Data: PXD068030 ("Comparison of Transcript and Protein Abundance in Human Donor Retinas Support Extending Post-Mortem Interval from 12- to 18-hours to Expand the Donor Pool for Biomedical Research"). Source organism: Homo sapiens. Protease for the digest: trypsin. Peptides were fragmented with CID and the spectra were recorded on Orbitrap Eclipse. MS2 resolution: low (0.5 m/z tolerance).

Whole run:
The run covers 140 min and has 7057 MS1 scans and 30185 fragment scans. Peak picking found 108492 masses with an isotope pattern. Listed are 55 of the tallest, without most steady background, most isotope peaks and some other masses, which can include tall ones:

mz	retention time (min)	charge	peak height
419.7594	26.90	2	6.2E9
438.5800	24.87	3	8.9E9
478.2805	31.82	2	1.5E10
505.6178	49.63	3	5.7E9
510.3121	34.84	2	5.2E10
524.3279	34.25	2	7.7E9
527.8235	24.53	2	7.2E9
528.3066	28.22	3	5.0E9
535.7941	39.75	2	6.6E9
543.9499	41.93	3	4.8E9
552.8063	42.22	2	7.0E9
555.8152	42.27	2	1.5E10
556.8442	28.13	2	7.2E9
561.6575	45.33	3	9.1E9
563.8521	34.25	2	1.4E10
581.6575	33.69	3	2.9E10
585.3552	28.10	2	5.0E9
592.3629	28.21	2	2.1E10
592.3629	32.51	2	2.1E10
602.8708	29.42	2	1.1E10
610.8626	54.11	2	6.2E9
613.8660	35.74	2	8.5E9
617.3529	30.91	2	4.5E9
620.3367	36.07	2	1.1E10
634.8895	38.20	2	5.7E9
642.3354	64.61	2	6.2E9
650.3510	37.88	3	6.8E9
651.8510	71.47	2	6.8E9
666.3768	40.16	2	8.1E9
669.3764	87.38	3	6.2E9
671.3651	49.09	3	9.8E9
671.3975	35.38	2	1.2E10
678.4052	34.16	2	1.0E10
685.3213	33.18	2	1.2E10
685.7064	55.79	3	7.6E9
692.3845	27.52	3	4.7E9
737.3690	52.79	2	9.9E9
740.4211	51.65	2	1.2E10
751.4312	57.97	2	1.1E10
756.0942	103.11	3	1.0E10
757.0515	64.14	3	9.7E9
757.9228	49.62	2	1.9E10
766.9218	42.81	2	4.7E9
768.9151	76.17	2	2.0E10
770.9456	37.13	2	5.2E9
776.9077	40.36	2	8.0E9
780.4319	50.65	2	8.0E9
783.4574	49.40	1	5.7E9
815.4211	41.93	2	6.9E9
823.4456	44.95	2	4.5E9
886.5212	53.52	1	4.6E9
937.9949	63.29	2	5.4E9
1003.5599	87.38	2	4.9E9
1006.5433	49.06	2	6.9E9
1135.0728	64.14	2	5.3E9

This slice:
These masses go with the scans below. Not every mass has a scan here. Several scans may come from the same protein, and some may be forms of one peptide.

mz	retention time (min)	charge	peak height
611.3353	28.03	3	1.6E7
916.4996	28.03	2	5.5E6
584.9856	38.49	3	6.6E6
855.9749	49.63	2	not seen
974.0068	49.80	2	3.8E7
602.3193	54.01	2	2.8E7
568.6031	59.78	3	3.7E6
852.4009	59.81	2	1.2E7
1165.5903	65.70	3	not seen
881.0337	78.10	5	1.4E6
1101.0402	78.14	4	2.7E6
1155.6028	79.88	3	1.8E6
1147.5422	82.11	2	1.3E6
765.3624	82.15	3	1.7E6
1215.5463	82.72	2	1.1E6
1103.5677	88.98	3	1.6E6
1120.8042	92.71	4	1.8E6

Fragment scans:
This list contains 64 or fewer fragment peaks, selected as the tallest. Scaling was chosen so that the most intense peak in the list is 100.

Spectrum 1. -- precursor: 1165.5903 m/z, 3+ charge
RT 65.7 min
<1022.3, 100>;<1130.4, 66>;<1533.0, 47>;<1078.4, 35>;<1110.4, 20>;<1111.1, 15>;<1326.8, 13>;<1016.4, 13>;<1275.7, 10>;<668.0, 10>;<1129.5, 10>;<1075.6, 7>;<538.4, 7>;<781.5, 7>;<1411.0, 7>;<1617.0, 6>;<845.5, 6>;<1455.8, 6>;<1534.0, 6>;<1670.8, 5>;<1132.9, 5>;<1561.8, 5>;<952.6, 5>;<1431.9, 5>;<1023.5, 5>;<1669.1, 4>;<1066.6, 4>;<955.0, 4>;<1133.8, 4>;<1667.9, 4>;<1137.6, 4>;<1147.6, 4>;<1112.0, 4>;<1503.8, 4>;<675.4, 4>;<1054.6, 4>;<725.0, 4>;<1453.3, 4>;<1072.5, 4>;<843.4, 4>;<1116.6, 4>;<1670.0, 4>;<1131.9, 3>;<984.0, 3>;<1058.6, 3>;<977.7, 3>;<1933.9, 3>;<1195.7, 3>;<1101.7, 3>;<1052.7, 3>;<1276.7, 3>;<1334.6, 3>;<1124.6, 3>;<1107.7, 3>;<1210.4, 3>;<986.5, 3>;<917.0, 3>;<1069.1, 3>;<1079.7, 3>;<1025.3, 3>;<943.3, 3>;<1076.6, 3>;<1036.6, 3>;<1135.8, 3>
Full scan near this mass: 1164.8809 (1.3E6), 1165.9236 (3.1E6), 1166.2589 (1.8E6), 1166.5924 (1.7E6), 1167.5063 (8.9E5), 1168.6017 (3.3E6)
Likeliest peptide: (+304.21)-VVGDREN(+0.98)GSDNLPSSAGSGDK(+304.21)PLSDPAPF - 95%
Assigned peaks: 538.4 [b7²⁺], 668.0 [b10²⁺], 675.4 [b4], 781.5 [b12²⁺], 843.4 [y8], 917.0 [b15²⁺], 952.6 [b16²⁺], 1016.4 [b25-H2O³⁺ or b18-NH3²⁺], 1022.3 [b25³⁺], 1058.6 [b7-NH3], 1075.6 [b7], 1076.6 [b7+i], 1078.4 [b27³⁺], 1110.4 [b20²⁺], 1129.5 [y20-H2O²⁺], 1275.7 [y9], 1276.7 [y9+i], 1326.8 [b21²⁺], 1334.6 [b10], 1411.0 [y25²⁺], 1431.9 [b23²⁺], 1533.0 [b25²⁺], 1561.8 [b12], 1617.0 [b27²⁺], 1933.9 [y17]

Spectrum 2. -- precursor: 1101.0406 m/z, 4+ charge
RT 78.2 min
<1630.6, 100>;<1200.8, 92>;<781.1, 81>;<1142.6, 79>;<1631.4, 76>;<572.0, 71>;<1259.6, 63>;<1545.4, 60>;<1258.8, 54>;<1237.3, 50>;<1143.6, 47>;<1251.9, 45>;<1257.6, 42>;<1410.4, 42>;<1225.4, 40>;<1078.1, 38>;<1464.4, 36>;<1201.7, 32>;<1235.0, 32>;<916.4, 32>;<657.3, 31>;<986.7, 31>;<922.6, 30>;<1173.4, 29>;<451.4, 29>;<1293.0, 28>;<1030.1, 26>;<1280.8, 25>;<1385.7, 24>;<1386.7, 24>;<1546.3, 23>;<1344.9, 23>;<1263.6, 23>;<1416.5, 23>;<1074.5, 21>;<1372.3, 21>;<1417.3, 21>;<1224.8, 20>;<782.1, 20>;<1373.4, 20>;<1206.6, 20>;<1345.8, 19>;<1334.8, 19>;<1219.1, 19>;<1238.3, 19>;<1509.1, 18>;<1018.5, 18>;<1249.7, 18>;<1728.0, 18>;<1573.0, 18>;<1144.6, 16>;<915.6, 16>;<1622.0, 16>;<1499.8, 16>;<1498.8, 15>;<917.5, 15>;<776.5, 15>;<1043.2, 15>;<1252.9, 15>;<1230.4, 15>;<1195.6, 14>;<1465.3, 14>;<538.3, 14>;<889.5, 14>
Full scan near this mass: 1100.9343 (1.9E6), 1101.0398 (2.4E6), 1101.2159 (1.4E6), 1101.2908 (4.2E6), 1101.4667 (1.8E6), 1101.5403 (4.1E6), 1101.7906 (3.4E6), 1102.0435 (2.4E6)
Likeliest peptide: (+304.21)-EAASLLEAGEERPGEQSQGTQSQGSALQDPEC(+57.02)FAHLLR - 99%
Assigned peaks: 538.3 [y4], 572.0 [y9²⁺], 776.5 [b5], 781.1 [b12²⁺], 889.5 [b6], 915.6 [y25³⁺], 916.4 [y7], 917.5 [y7+i], 922.6 [b15²⁺], 986.7 [b16²⁺], 1018.5 [b7], 1030.1 [b17²⁺], 1043.2 [y28³⁺], 1142.6 [y9], 1143.6 [y9+i], 1173.4 [b20²⁺], 1206.6 [y22-H2O²⁺], 1237.3 [b21²⁺], 1257.6 [y10], 1280.8 [b22²⁺], 1344.9 [b23²⁺], 1385.7 [y11], 1416.5 [b25²⁺], 1498.8 [y12], 1509.1 [b27²⁺], 1573.0 [b28²⁺], 1630.6 [b29²⁺]

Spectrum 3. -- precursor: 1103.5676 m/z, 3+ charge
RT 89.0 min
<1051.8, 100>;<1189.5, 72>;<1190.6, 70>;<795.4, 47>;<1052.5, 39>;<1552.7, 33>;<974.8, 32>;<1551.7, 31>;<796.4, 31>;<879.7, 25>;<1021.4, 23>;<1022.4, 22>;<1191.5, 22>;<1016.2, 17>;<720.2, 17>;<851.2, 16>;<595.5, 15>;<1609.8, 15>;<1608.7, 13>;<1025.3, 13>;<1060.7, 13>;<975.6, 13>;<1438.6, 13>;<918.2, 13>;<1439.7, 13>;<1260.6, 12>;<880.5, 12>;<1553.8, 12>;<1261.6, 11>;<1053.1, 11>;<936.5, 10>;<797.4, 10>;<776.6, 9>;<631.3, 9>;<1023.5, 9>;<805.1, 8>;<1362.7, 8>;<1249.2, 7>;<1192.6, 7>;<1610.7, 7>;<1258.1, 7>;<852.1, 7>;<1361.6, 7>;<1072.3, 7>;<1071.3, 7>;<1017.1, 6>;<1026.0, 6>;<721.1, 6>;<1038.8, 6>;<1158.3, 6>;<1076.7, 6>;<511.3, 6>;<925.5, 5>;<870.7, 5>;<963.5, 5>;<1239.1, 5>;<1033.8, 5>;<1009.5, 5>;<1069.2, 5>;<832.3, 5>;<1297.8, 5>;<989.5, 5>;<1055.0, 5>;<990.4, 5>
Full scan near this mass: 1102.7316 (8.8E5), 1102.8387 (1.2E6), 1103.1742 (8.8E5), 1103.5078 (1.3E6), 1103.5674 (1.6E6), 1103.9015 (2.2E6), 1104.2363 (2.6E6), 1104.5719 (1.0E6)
Likeliest peptide: (+304.21)-ETLFTLDDQALGPELTAPAPEPPAEEPR - 90%
Assigned peaks: 511.3 [y9²⁺], 595.5 [y11²⁺], 631.3 [y12²⁺ or b3-NH3], 776.6 [b11²⁺], 795.4 [y7 or b4], 805.1 [b12²⁺], 851.2 [y16²⁺], 879.7 [y17²⁺], 918.2 [b14²⁺], 974.8 [b15²⁺], 1009.5 [b6], 1016.2 [b16-H2O²⁺], 1021.4 [y9], 1025.3 [b16²⁺], 1051.8 [b17-H2O²⁺], 1060.7 [b17²⁺], 1189.5 [y11], 1260.6 [y12], 1261.6 [y12+i], 1361.6 [y13], 1438.6 [b10], 1439.7 [b10+i], 1551.7 [b11], 1552.7 [b11+i], 1608.7 [b12], 1609.8 [b12+i]

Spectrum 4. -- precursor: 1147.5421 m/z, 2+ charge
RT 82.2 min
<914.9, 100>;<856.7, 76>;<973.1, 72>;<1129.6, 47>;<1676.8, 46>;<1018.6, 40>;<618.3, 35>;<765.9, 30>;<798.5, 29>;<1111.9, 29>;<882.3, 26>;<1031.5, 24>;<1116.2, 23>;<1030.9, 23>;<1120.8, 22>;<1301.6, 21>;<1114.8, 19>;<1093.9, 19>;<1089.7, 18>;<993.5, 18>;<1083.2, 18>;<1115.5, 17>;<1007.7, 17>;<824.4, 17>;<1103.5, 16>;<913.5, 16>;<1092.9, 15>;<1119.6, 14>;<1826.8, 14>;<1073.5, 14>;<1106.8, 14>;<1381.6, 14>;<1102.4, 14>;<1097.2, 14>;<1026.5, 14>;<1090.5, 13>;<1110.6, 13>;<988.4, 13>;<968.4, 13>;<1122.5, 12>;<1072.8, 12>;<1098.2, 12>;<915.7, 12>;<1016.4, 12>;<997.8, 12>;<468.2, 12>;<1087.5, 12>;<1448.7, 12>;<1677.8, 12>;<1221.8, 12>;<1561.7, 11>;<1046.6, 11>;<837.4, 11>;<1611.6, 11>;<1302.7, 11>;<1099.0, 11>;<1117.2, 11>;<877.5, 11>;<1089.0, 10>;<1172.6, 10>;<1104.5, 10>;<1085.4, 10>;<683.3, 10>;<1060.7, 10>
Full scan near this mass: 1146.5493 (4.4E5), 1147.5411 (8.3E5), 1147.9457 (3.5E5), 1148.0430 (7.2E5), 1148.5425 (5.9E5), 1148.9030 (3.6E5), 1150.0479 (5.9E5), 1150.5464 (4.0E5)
Likeliest peptide: (+304.21)-YSQTEC(+57.02)VEFLDWADAR - 99%
Assigned peaks: 468.2 [b1], 618.3 [y5], 683.3 [b3], 913.5 [b5], 993.5 [y8], 1073.5 [b6], 1122.5 [y9], 1172.6 [b7], 1221.8 [y10], 1301.6 [b8], 1302.7 [b8+i], 1381.6 [y11], 1448.7 [b9], 1561.7 [b10], 1611.6 [y13], 1676.8 [b11], 1677.8 [b11+i], 1826.8 [y15]

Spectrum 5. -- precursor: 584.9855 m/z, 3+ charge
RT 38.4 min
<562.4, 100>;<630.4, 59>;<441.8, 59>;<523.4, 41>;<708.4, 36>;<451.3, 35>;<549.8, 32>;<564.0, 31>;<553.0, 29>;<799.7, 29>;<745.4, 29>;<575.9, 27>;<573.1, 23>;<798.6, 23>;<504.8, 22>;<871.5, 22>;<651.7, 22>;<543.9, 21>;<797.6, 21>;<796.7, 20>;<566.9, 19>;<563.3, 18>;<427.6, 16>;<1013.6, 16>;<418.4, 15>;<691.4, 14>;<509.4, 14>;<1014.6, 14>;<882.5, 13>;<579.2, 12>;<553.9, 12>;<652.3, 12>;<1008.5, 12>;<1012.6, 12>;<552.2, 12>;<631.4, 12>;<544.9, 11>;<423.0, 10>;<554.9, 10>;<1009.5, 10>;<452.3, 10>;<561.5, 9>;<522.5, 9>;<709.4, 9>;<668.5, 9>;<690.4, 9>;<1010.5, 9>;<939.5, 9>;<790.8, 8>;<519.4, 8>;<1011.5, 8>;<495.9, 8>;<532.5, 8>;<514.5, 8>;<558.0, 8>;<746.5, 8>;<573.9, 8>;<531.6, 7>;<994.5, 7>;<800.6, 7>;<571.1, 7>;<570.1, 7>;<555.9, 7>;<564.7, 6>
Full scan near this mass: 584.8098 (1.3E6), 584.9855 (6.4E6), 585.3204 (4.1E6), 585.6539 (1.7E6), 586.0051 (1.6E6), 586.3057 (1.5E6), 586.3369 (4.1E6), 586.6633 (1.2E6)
Likeliest peptide: (+304.21)-LPDDHYQEK(+304.21) - 99%
Assigned peaks: 418.4 [b1], 441.8 [b5²⁺], 451.3 [y1], 452.3 [y1+i], 495.9 [y5-H2O²⁺], 504.8 [y5²⁺], 523.4 [b6²⁺], 562.4 [y6²⁺], 630.4 [b3], 631.4 [b3+i], 668.5 [y8²⁺], 691.4 [y3-NH3], 708.4 [y3], 709.4 [y3+i], 745.4 [b4], 746.5 [b4+i], 871.5 [y4], 882.5 [b5], 1008.5 [y5]

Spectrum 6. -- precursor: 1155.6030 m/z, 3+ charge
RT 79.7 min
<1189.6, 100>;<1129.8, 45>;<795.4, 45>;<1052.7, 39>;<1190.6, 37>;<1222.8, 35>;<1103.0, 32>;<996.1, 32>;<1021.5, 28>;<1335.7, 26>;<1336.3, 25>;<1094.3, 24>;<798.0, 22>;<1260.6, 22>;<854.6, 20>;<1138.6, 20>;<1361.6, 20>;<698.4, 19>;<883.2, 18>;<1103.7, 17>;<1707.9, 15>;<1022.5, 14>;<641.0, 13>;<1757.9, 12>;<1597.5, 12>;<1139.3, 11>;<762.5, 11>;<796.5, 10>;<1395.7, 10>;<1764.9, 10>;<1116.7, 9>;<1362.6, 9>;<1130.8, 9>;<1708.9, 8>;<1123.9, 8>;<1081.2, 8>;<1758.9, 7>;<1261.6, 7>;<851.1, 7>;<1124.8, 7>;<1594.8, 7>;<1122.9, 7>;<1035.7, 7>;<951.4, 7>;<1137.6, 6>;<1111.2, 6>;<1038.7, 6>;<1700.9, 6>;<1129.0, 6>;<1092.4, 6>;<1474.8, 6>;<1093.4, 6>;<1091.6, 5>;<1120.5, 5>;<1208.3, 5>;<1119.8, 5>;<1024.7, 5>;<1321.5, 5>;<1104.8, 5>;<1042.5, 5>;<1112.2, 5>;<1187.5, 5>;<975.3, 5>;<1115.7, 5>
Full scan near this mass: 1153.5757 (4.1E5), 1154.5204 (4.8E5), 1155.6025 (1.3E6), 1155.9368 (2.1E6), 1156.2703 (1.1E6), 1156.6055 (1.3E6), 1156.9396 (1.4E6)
Relative to scan 3, the neutral mass is about 156.11 Da heavier. Recurring here: scan 3's y9, y11, y12, y13 and y16²⁺. Shifted by that mass, divided by the ion's charge: that scan's b10 to 1594.8 (b11 here), b11 to 1707.9 (b12 here), b11²⁺ to 854.6 (b12²⁺ here), b12 to 1764.9 (b13 here), b12²⁺ to 883.2 (b13²⁺ here).
Likeliest peptide: (+304.21)-RETLFTLDDQALGPELTAPAPEPPAEEPR - 99%
Assigned peaks: 641.0 [b8²⁺], 698.4 [y6 or b9²⁺], 762.5 [b10²⁺], 795.4 [y7], 796.5 [y7+i], 798.0 [b11²⁺], 851.1 [y16²⁺], 854.6 [b12²⁺], 883.2 [b13²⁺], 996.1 [b15²⁺], 1021.5 [y9], 1022.5 [y9+i], 1024.7 [a6], 1052.7 [b16²⁺], 1092.4 [y10], 1094.3 [b17-H2O²⁺], 1103.0 [b17²⁺], 1129.8 [b18-H2O²⁺], 1138.6 [b18²⁺], 1189.6 [y11], 1190.6 [y11+i], 1222.8 [b20²⁺], 1260.6 [y12], 1261.6 [y12+i], 1335.7 [b22²⁺], 1361.6 [y13], 1362.6 [y13+i], 1395.7 [b9], 1474.8 [y14], 1594.8 [b11], 1597.5 [b27²⁺], 1700.9 [y16], 1707.9 [b12], 1708.9 [b12+i], 1757.9 [y17], 1758.9 [y17+i], 1764.9 [b13]

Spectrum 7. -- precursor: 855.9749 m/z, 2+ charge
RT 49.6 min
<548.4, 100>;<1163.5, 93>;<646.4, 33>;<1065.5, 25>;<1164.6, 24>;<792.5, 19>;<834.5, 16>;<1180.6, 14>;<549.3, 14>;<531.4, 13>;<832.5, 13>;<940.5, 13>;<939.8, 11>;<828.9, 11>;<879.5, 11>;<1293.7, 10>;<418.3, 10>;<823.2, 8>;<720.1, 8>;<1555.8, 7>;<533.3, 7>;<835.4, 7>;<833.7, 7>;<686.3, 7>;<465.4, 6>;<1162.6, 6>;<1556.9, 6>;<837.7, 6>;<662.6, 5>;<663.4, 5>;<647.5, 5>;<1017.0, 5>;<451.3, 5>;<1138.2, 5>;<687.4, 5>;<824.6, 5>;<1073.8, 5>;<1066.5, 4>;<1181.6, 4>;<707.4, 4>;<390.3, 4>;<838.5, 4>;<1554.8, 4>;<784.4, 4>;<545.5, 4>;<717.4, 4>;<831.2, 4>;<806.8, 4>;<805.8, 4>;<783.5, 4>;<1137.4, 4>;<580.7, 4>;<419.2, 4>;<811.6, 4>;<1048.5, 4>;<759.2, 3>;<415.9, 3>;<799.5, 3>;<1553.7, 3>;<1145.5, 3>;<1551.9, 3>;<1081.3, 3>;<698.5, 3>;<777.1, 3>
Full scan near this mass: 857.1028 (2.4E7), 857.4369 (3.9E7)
Likeliest peptide: (+304.21)-IIN(+0.98)ADSEDPK(+304.21) - 99%
Assigned peaks: 390.3 [a1], 418.3 [b1], 419.2 [b1+i], 451.3 [y1], 531.4 [b2], 533.3 [y7²⁺], 548.4 [y2], 549.3 [y2+i], 646.4 [b3], 663.4 [y3], 717.4 [b4], 792.5 [y4], 832.5 [b5], 833.7 [b5+i], 879.5 [y5], 1065.5 [y7], 1066.5 [y7+i], 1145.5 [b8-H2O], 1162.6 [y8-H2O], 1163.5 [b8], 1164.6 [b8+i], 1180.6 [y8], 1181.6 [y8+i], 1293.7 [y9]

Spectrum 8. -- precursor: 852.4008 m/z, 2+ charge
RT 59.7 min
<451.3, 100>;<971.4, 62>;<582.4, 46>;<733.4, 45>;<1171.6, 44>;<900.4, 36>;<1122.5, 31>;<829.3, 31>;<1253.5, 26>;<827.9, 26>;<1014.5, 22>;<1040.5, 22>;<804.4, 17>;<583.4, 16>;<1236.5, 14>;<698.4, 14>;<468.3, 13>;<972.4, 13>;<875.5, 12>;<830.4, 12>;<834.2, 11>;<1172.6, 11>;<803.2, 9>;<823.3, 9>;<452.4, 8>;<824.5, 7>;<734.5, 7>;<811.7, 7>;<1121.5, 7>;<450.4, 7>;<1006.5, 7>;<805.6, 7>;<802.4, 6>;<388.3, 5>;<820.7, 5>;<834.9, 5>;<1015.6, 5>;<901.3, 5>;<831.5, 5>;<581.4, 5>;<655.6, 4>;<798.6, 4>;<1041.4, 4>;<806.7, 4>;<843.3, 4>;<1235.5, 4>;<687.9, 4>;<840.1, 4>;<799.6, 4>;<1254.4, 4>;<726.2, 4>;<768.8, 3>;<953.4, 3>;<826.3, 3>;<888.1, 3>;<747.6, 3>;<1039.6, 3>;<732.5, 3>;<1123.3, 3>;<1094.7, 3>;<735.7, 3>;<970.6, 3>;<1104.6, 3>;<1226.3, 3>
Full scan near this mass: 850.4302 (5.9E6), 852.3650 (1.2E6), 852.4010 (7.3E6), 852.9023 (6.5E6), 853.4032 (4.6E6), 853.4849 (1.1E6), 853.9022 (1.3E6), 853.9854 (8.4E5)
Likeliest peptide: (+304.21)-YDDMAAC(+47.98)MK(+304.21) - 90%
Assigned peaks: 451.3 [y1], 452.4 [y1+i], 468.3 [b1], 582.4 [y2], 698.4 [b3], 733.4 [y3], 734.5 [y3+i], 804.4 [y4], 829.3 [b4], 830.4 [b4+i], 875.5 [y5], 900.4 [b5], 901.3 [b5+i], 953.4 [b6-H2O], 971.4 [b6], 972.4 [b6+i], 1006.5 [y6], 1121.5 [y7], 1122.5 [b7], 1123.3 [b7+i], 1235.5 [b8-H2O], 1236.5 [y8], 1253.5 [b8], 1254.4 [b8+i]

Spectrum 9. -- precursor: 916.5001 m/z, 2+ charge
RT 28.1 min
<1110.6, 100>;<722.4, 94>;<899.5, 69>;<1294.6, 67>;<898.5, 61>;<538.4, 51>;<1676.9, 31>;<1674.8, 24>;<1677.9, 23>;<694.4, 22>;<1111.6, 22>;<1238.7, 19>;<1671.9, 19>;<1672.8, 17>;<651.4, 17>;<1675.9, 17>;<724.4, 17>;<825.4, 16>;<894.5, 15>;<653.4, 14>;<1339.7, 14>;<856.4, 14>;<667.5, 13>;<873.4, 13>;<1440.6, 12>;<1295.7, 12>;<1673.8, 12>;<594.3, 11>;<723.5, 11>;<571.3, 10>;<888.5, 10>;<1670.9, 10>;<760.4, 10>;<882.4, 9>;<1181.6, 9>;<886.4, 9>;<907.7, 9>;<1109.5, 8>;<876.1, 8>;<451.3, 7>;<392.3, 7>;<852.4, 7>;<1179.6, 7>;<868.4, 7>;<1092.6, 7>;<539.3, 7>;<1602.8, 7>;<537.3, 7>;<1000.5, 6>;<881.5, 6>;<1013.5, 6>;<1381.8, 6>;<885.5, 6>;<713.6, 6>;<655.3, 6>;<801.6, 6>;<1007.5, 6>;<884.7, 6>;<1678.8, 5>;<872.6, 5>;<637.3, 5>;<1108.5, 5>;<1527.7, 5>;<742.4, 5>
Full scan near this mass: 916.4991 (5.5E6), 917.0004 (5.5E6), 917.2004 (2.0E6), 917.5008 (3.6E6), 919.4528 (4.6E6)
Likeliest peptide: (+304.21)-STTGAPSTTADSK(+304.21) - 99%
Assigned peaks: 392.3 [b1], 451.3 [y1], 538.4 [y2], 539.3 [y2+i], 594.3 [b3], 651.4 [b4], 653.4 [y3], 694.4 [a5], 722.4 [b5], 723.5 [b5+i], 724.4 [y4], 801.6 [b6-H2O], 825.4 [y5], 888.5 [b7-H2O], 907.7 [precursor-H2O²⁺], 1007.5 [b8], 1013.5 [y7], 1092.6 [y8-H2O], 1108.5 [b9], 1110.6 [y8], 1111.6 [y8+i], 1179.6 [b10], 1181.6 [y9], 1238.7 [y10], 1294.6 [b11], 1295.7 [b11+i], 1339.7 [y11], 1381.8 [b12], 1440.6 [y12]

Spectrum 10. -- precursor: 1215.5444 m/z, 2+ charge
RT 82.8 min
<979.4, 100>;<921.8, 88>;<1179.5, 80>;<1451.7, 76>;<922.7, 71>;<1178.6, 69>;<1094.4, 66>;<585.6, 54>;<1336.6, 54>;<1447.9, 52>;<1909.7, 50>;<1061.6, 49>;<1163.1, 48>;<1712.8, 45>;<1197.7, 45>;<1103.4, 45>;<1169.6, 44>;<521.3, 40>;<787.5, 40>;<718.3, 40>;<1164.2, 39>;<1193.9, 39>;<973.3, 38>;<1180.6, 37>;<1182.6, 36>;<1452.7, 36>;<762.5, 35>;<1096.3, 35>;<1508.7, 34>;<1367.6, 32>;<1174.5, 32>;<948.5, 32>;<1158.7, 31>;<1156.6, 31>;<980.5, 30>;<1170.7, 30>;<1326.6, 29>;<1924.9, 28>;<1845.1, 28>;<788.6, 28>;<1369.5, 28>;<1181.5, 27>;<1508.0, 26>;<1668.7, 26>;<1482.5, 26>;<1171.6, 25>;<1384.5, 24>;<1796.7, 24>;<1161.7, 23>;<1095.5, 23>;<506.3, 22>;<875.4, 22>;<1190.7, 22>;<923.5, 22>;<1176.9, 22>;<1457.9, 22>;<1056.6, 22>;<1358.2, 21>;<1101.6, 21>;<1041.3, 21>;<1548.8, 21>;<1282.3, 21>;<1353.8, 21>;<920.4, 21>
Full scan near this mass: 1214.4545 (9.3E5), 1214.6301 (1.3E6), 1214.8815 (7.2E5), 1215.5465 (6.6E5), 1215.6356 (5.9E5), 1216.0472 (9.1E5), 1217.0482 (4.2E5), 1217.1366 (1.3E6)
Likeliest peptide: (+304.21)-TDLGAWLC(+57.02)DDNFPDDESR - 99%
Assigned peaks: 506.3 [y4], 521.3 [b2], 718.3 [y6], 762.5 [b5], 948.5 [b6], 979.4 [y8], 980.5 [y8+i], 1061.6 [b7], 1094.4 [y9], 1095.5 [y9+i], 1336.6 [b9], 1369.5 [y11], 1451.7 [b10], 1452.7 [b10+i], 1482.5 [y12], 1668.7 [y13], 1712.8 [b12], 1796.7 [y15], 1909.7 [y16], 1924.9 [b14]

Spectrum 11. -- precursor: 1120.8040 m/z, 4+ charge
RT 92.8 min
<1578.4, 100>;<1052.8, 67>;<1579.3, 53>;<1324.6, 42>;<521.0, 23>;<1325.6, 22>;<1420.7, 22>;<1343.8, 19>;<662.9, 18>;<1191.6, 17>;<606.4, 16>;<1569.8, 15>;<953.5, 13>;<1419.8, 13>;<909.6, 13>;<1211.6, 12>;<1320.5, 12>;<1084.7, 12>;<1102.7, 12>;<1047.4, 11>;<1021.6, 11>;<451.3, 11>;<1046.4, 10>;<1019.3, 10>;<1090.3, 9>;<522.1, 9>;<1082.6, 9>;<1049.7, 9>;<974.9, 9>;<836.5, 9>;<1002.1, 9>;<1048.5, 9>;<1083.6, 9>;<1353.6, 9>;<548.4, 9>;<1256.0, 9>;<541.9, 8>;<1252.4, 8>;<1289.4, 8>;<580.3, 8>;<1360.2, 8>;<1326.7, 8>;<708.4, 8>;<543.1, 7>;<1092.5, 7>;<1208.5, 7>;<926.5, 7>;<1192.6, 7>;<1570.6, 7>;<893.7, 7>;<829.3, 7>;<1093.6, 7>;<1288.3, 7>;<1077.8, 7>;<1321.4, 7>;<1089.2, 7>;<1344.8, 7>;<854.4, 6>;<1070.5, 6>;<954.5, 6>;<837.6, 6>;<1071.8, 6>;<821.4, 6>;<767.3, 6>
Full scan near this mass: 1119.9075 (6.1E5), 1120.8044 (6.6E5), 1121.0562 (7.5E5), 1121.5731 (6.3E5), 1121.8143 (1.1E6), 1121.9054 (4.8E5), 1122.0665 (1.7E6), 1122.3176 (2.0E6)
Likeliest peptide: (+304.21)-SFVESVEEIPFADDVEDTYDDK(+304.21)TEDSSLQEK(+304.21) picked at isotope +1 - 99%
Assigned peaks: 451.3 [y1], 580.3 [y2], 606.4 [b8²⁺], 708.4 [y3], 767.3 [b4], 821.4 [y4], 836.5 [b5-H2O], 854.4 [b5], 953.5 [b6], 954.5 [b6+i], 1002.1 [y12²⁺], 1049.7 [b16²⁺], 1052.8 [y22³⁺], 1082.6 [b7], 1090.3 [y23³⁺], 1092.5 [y7-H2O], 1191.6 [y15²⁺], 1211.6 [b8], 1256.0 [y16²⁺], 1324.6 [b9], 1325.6 [b9+i], 1420.7 [y19²⁺], 1578.4 [y22²⁺]

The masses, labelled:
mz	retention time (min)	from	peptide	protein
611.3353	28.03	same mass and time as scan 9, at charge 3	(+304.21)-STTGAPSTTADSK(+304.21)	HECTD1
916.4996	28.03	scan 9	(+304.21)-STTGAPSTTADSK(+304.21)	HECTD1
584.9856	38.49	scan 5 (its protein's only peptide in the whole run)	(+304.21)-LPDDHYQEK(+304.21)	SBF2 (rests on one peptide)
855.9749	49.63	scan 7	(+304.21)-IIN(+0.98)ADSEDPK(+304.21)	PSMC2
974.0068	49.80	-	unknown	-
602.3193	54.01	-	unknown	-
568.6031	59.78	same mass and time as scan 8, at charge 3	(+304.21)-YDDMAAC(+47.98)MK(+304.21)	YWHAZ
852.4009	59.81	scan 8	(+304.21)-YDDMAAC(+47.98)MK(+304.21)	YWHAZ
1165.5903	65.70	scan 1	(+304.21)-VVGDREN(+0.98)GSDNLPSSAGSGDK(+304.21)PLSDPAPF	TPD52L2
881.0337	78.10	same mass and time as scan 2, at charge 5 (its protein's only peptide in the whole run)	(+304.21)-EAASLLEAGEERPGEQSQGTQSQGSALQDPEC(+57.02)FAHLLR	MEN1 (rests on one peptide)
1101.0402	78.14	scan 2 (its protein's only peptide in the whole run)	(+304.21)-EAASLLEAGEERPGEQSQGTQSQGSALQDPEC(+57.02)FAHLLR	MEN1 (rests on one peptide)
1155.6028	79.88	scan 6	(+304.21)-RETLFTLDDQALGPELTAPAPEPPAEEPR	COG8
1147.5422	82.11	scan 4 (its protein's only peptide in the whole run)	(+304.21)-YSQTEC(+57.02)VEFLDWADAR	ANKRD45 (rests on one peptide)
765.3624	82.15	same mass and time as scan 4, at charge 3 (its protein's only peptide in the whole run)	(+304.21)-YSQTEC(+57.02)VEFLDWADAR	ANKRD45 (rests on one peptide)
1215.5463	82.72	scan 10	(+304.21)-TDLGAWLC(+57.02)DDNFPDDESR	HECTD1
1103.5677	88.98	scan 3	(+304.21)-ETLFTLDDQALGPELTAPAPEPPAEEPR	COG8
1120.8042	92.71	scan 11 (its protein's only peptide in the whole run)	(+304.21)-SFVESVEEIPFADDVEDTYDDK(+304.21)TEDSSLQEK(+304.21) picked at isotope +1	MICAL3 (rests on one peptide)

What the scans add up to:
- Scans 3 and 6: 2 peptides of Conserved oligomeric Golgi complex subunit 8 (COG8, Q96MW5). These scans cover residues 559-587 of its 612 residues.
- Scans 9 and 10: 2 peptides of E3 ubiquitin-protein ligase HECTD1 (HECTD1, Q9ULT8). These scans cover residues 259-271 and 2188-2205 of its 2610 residues.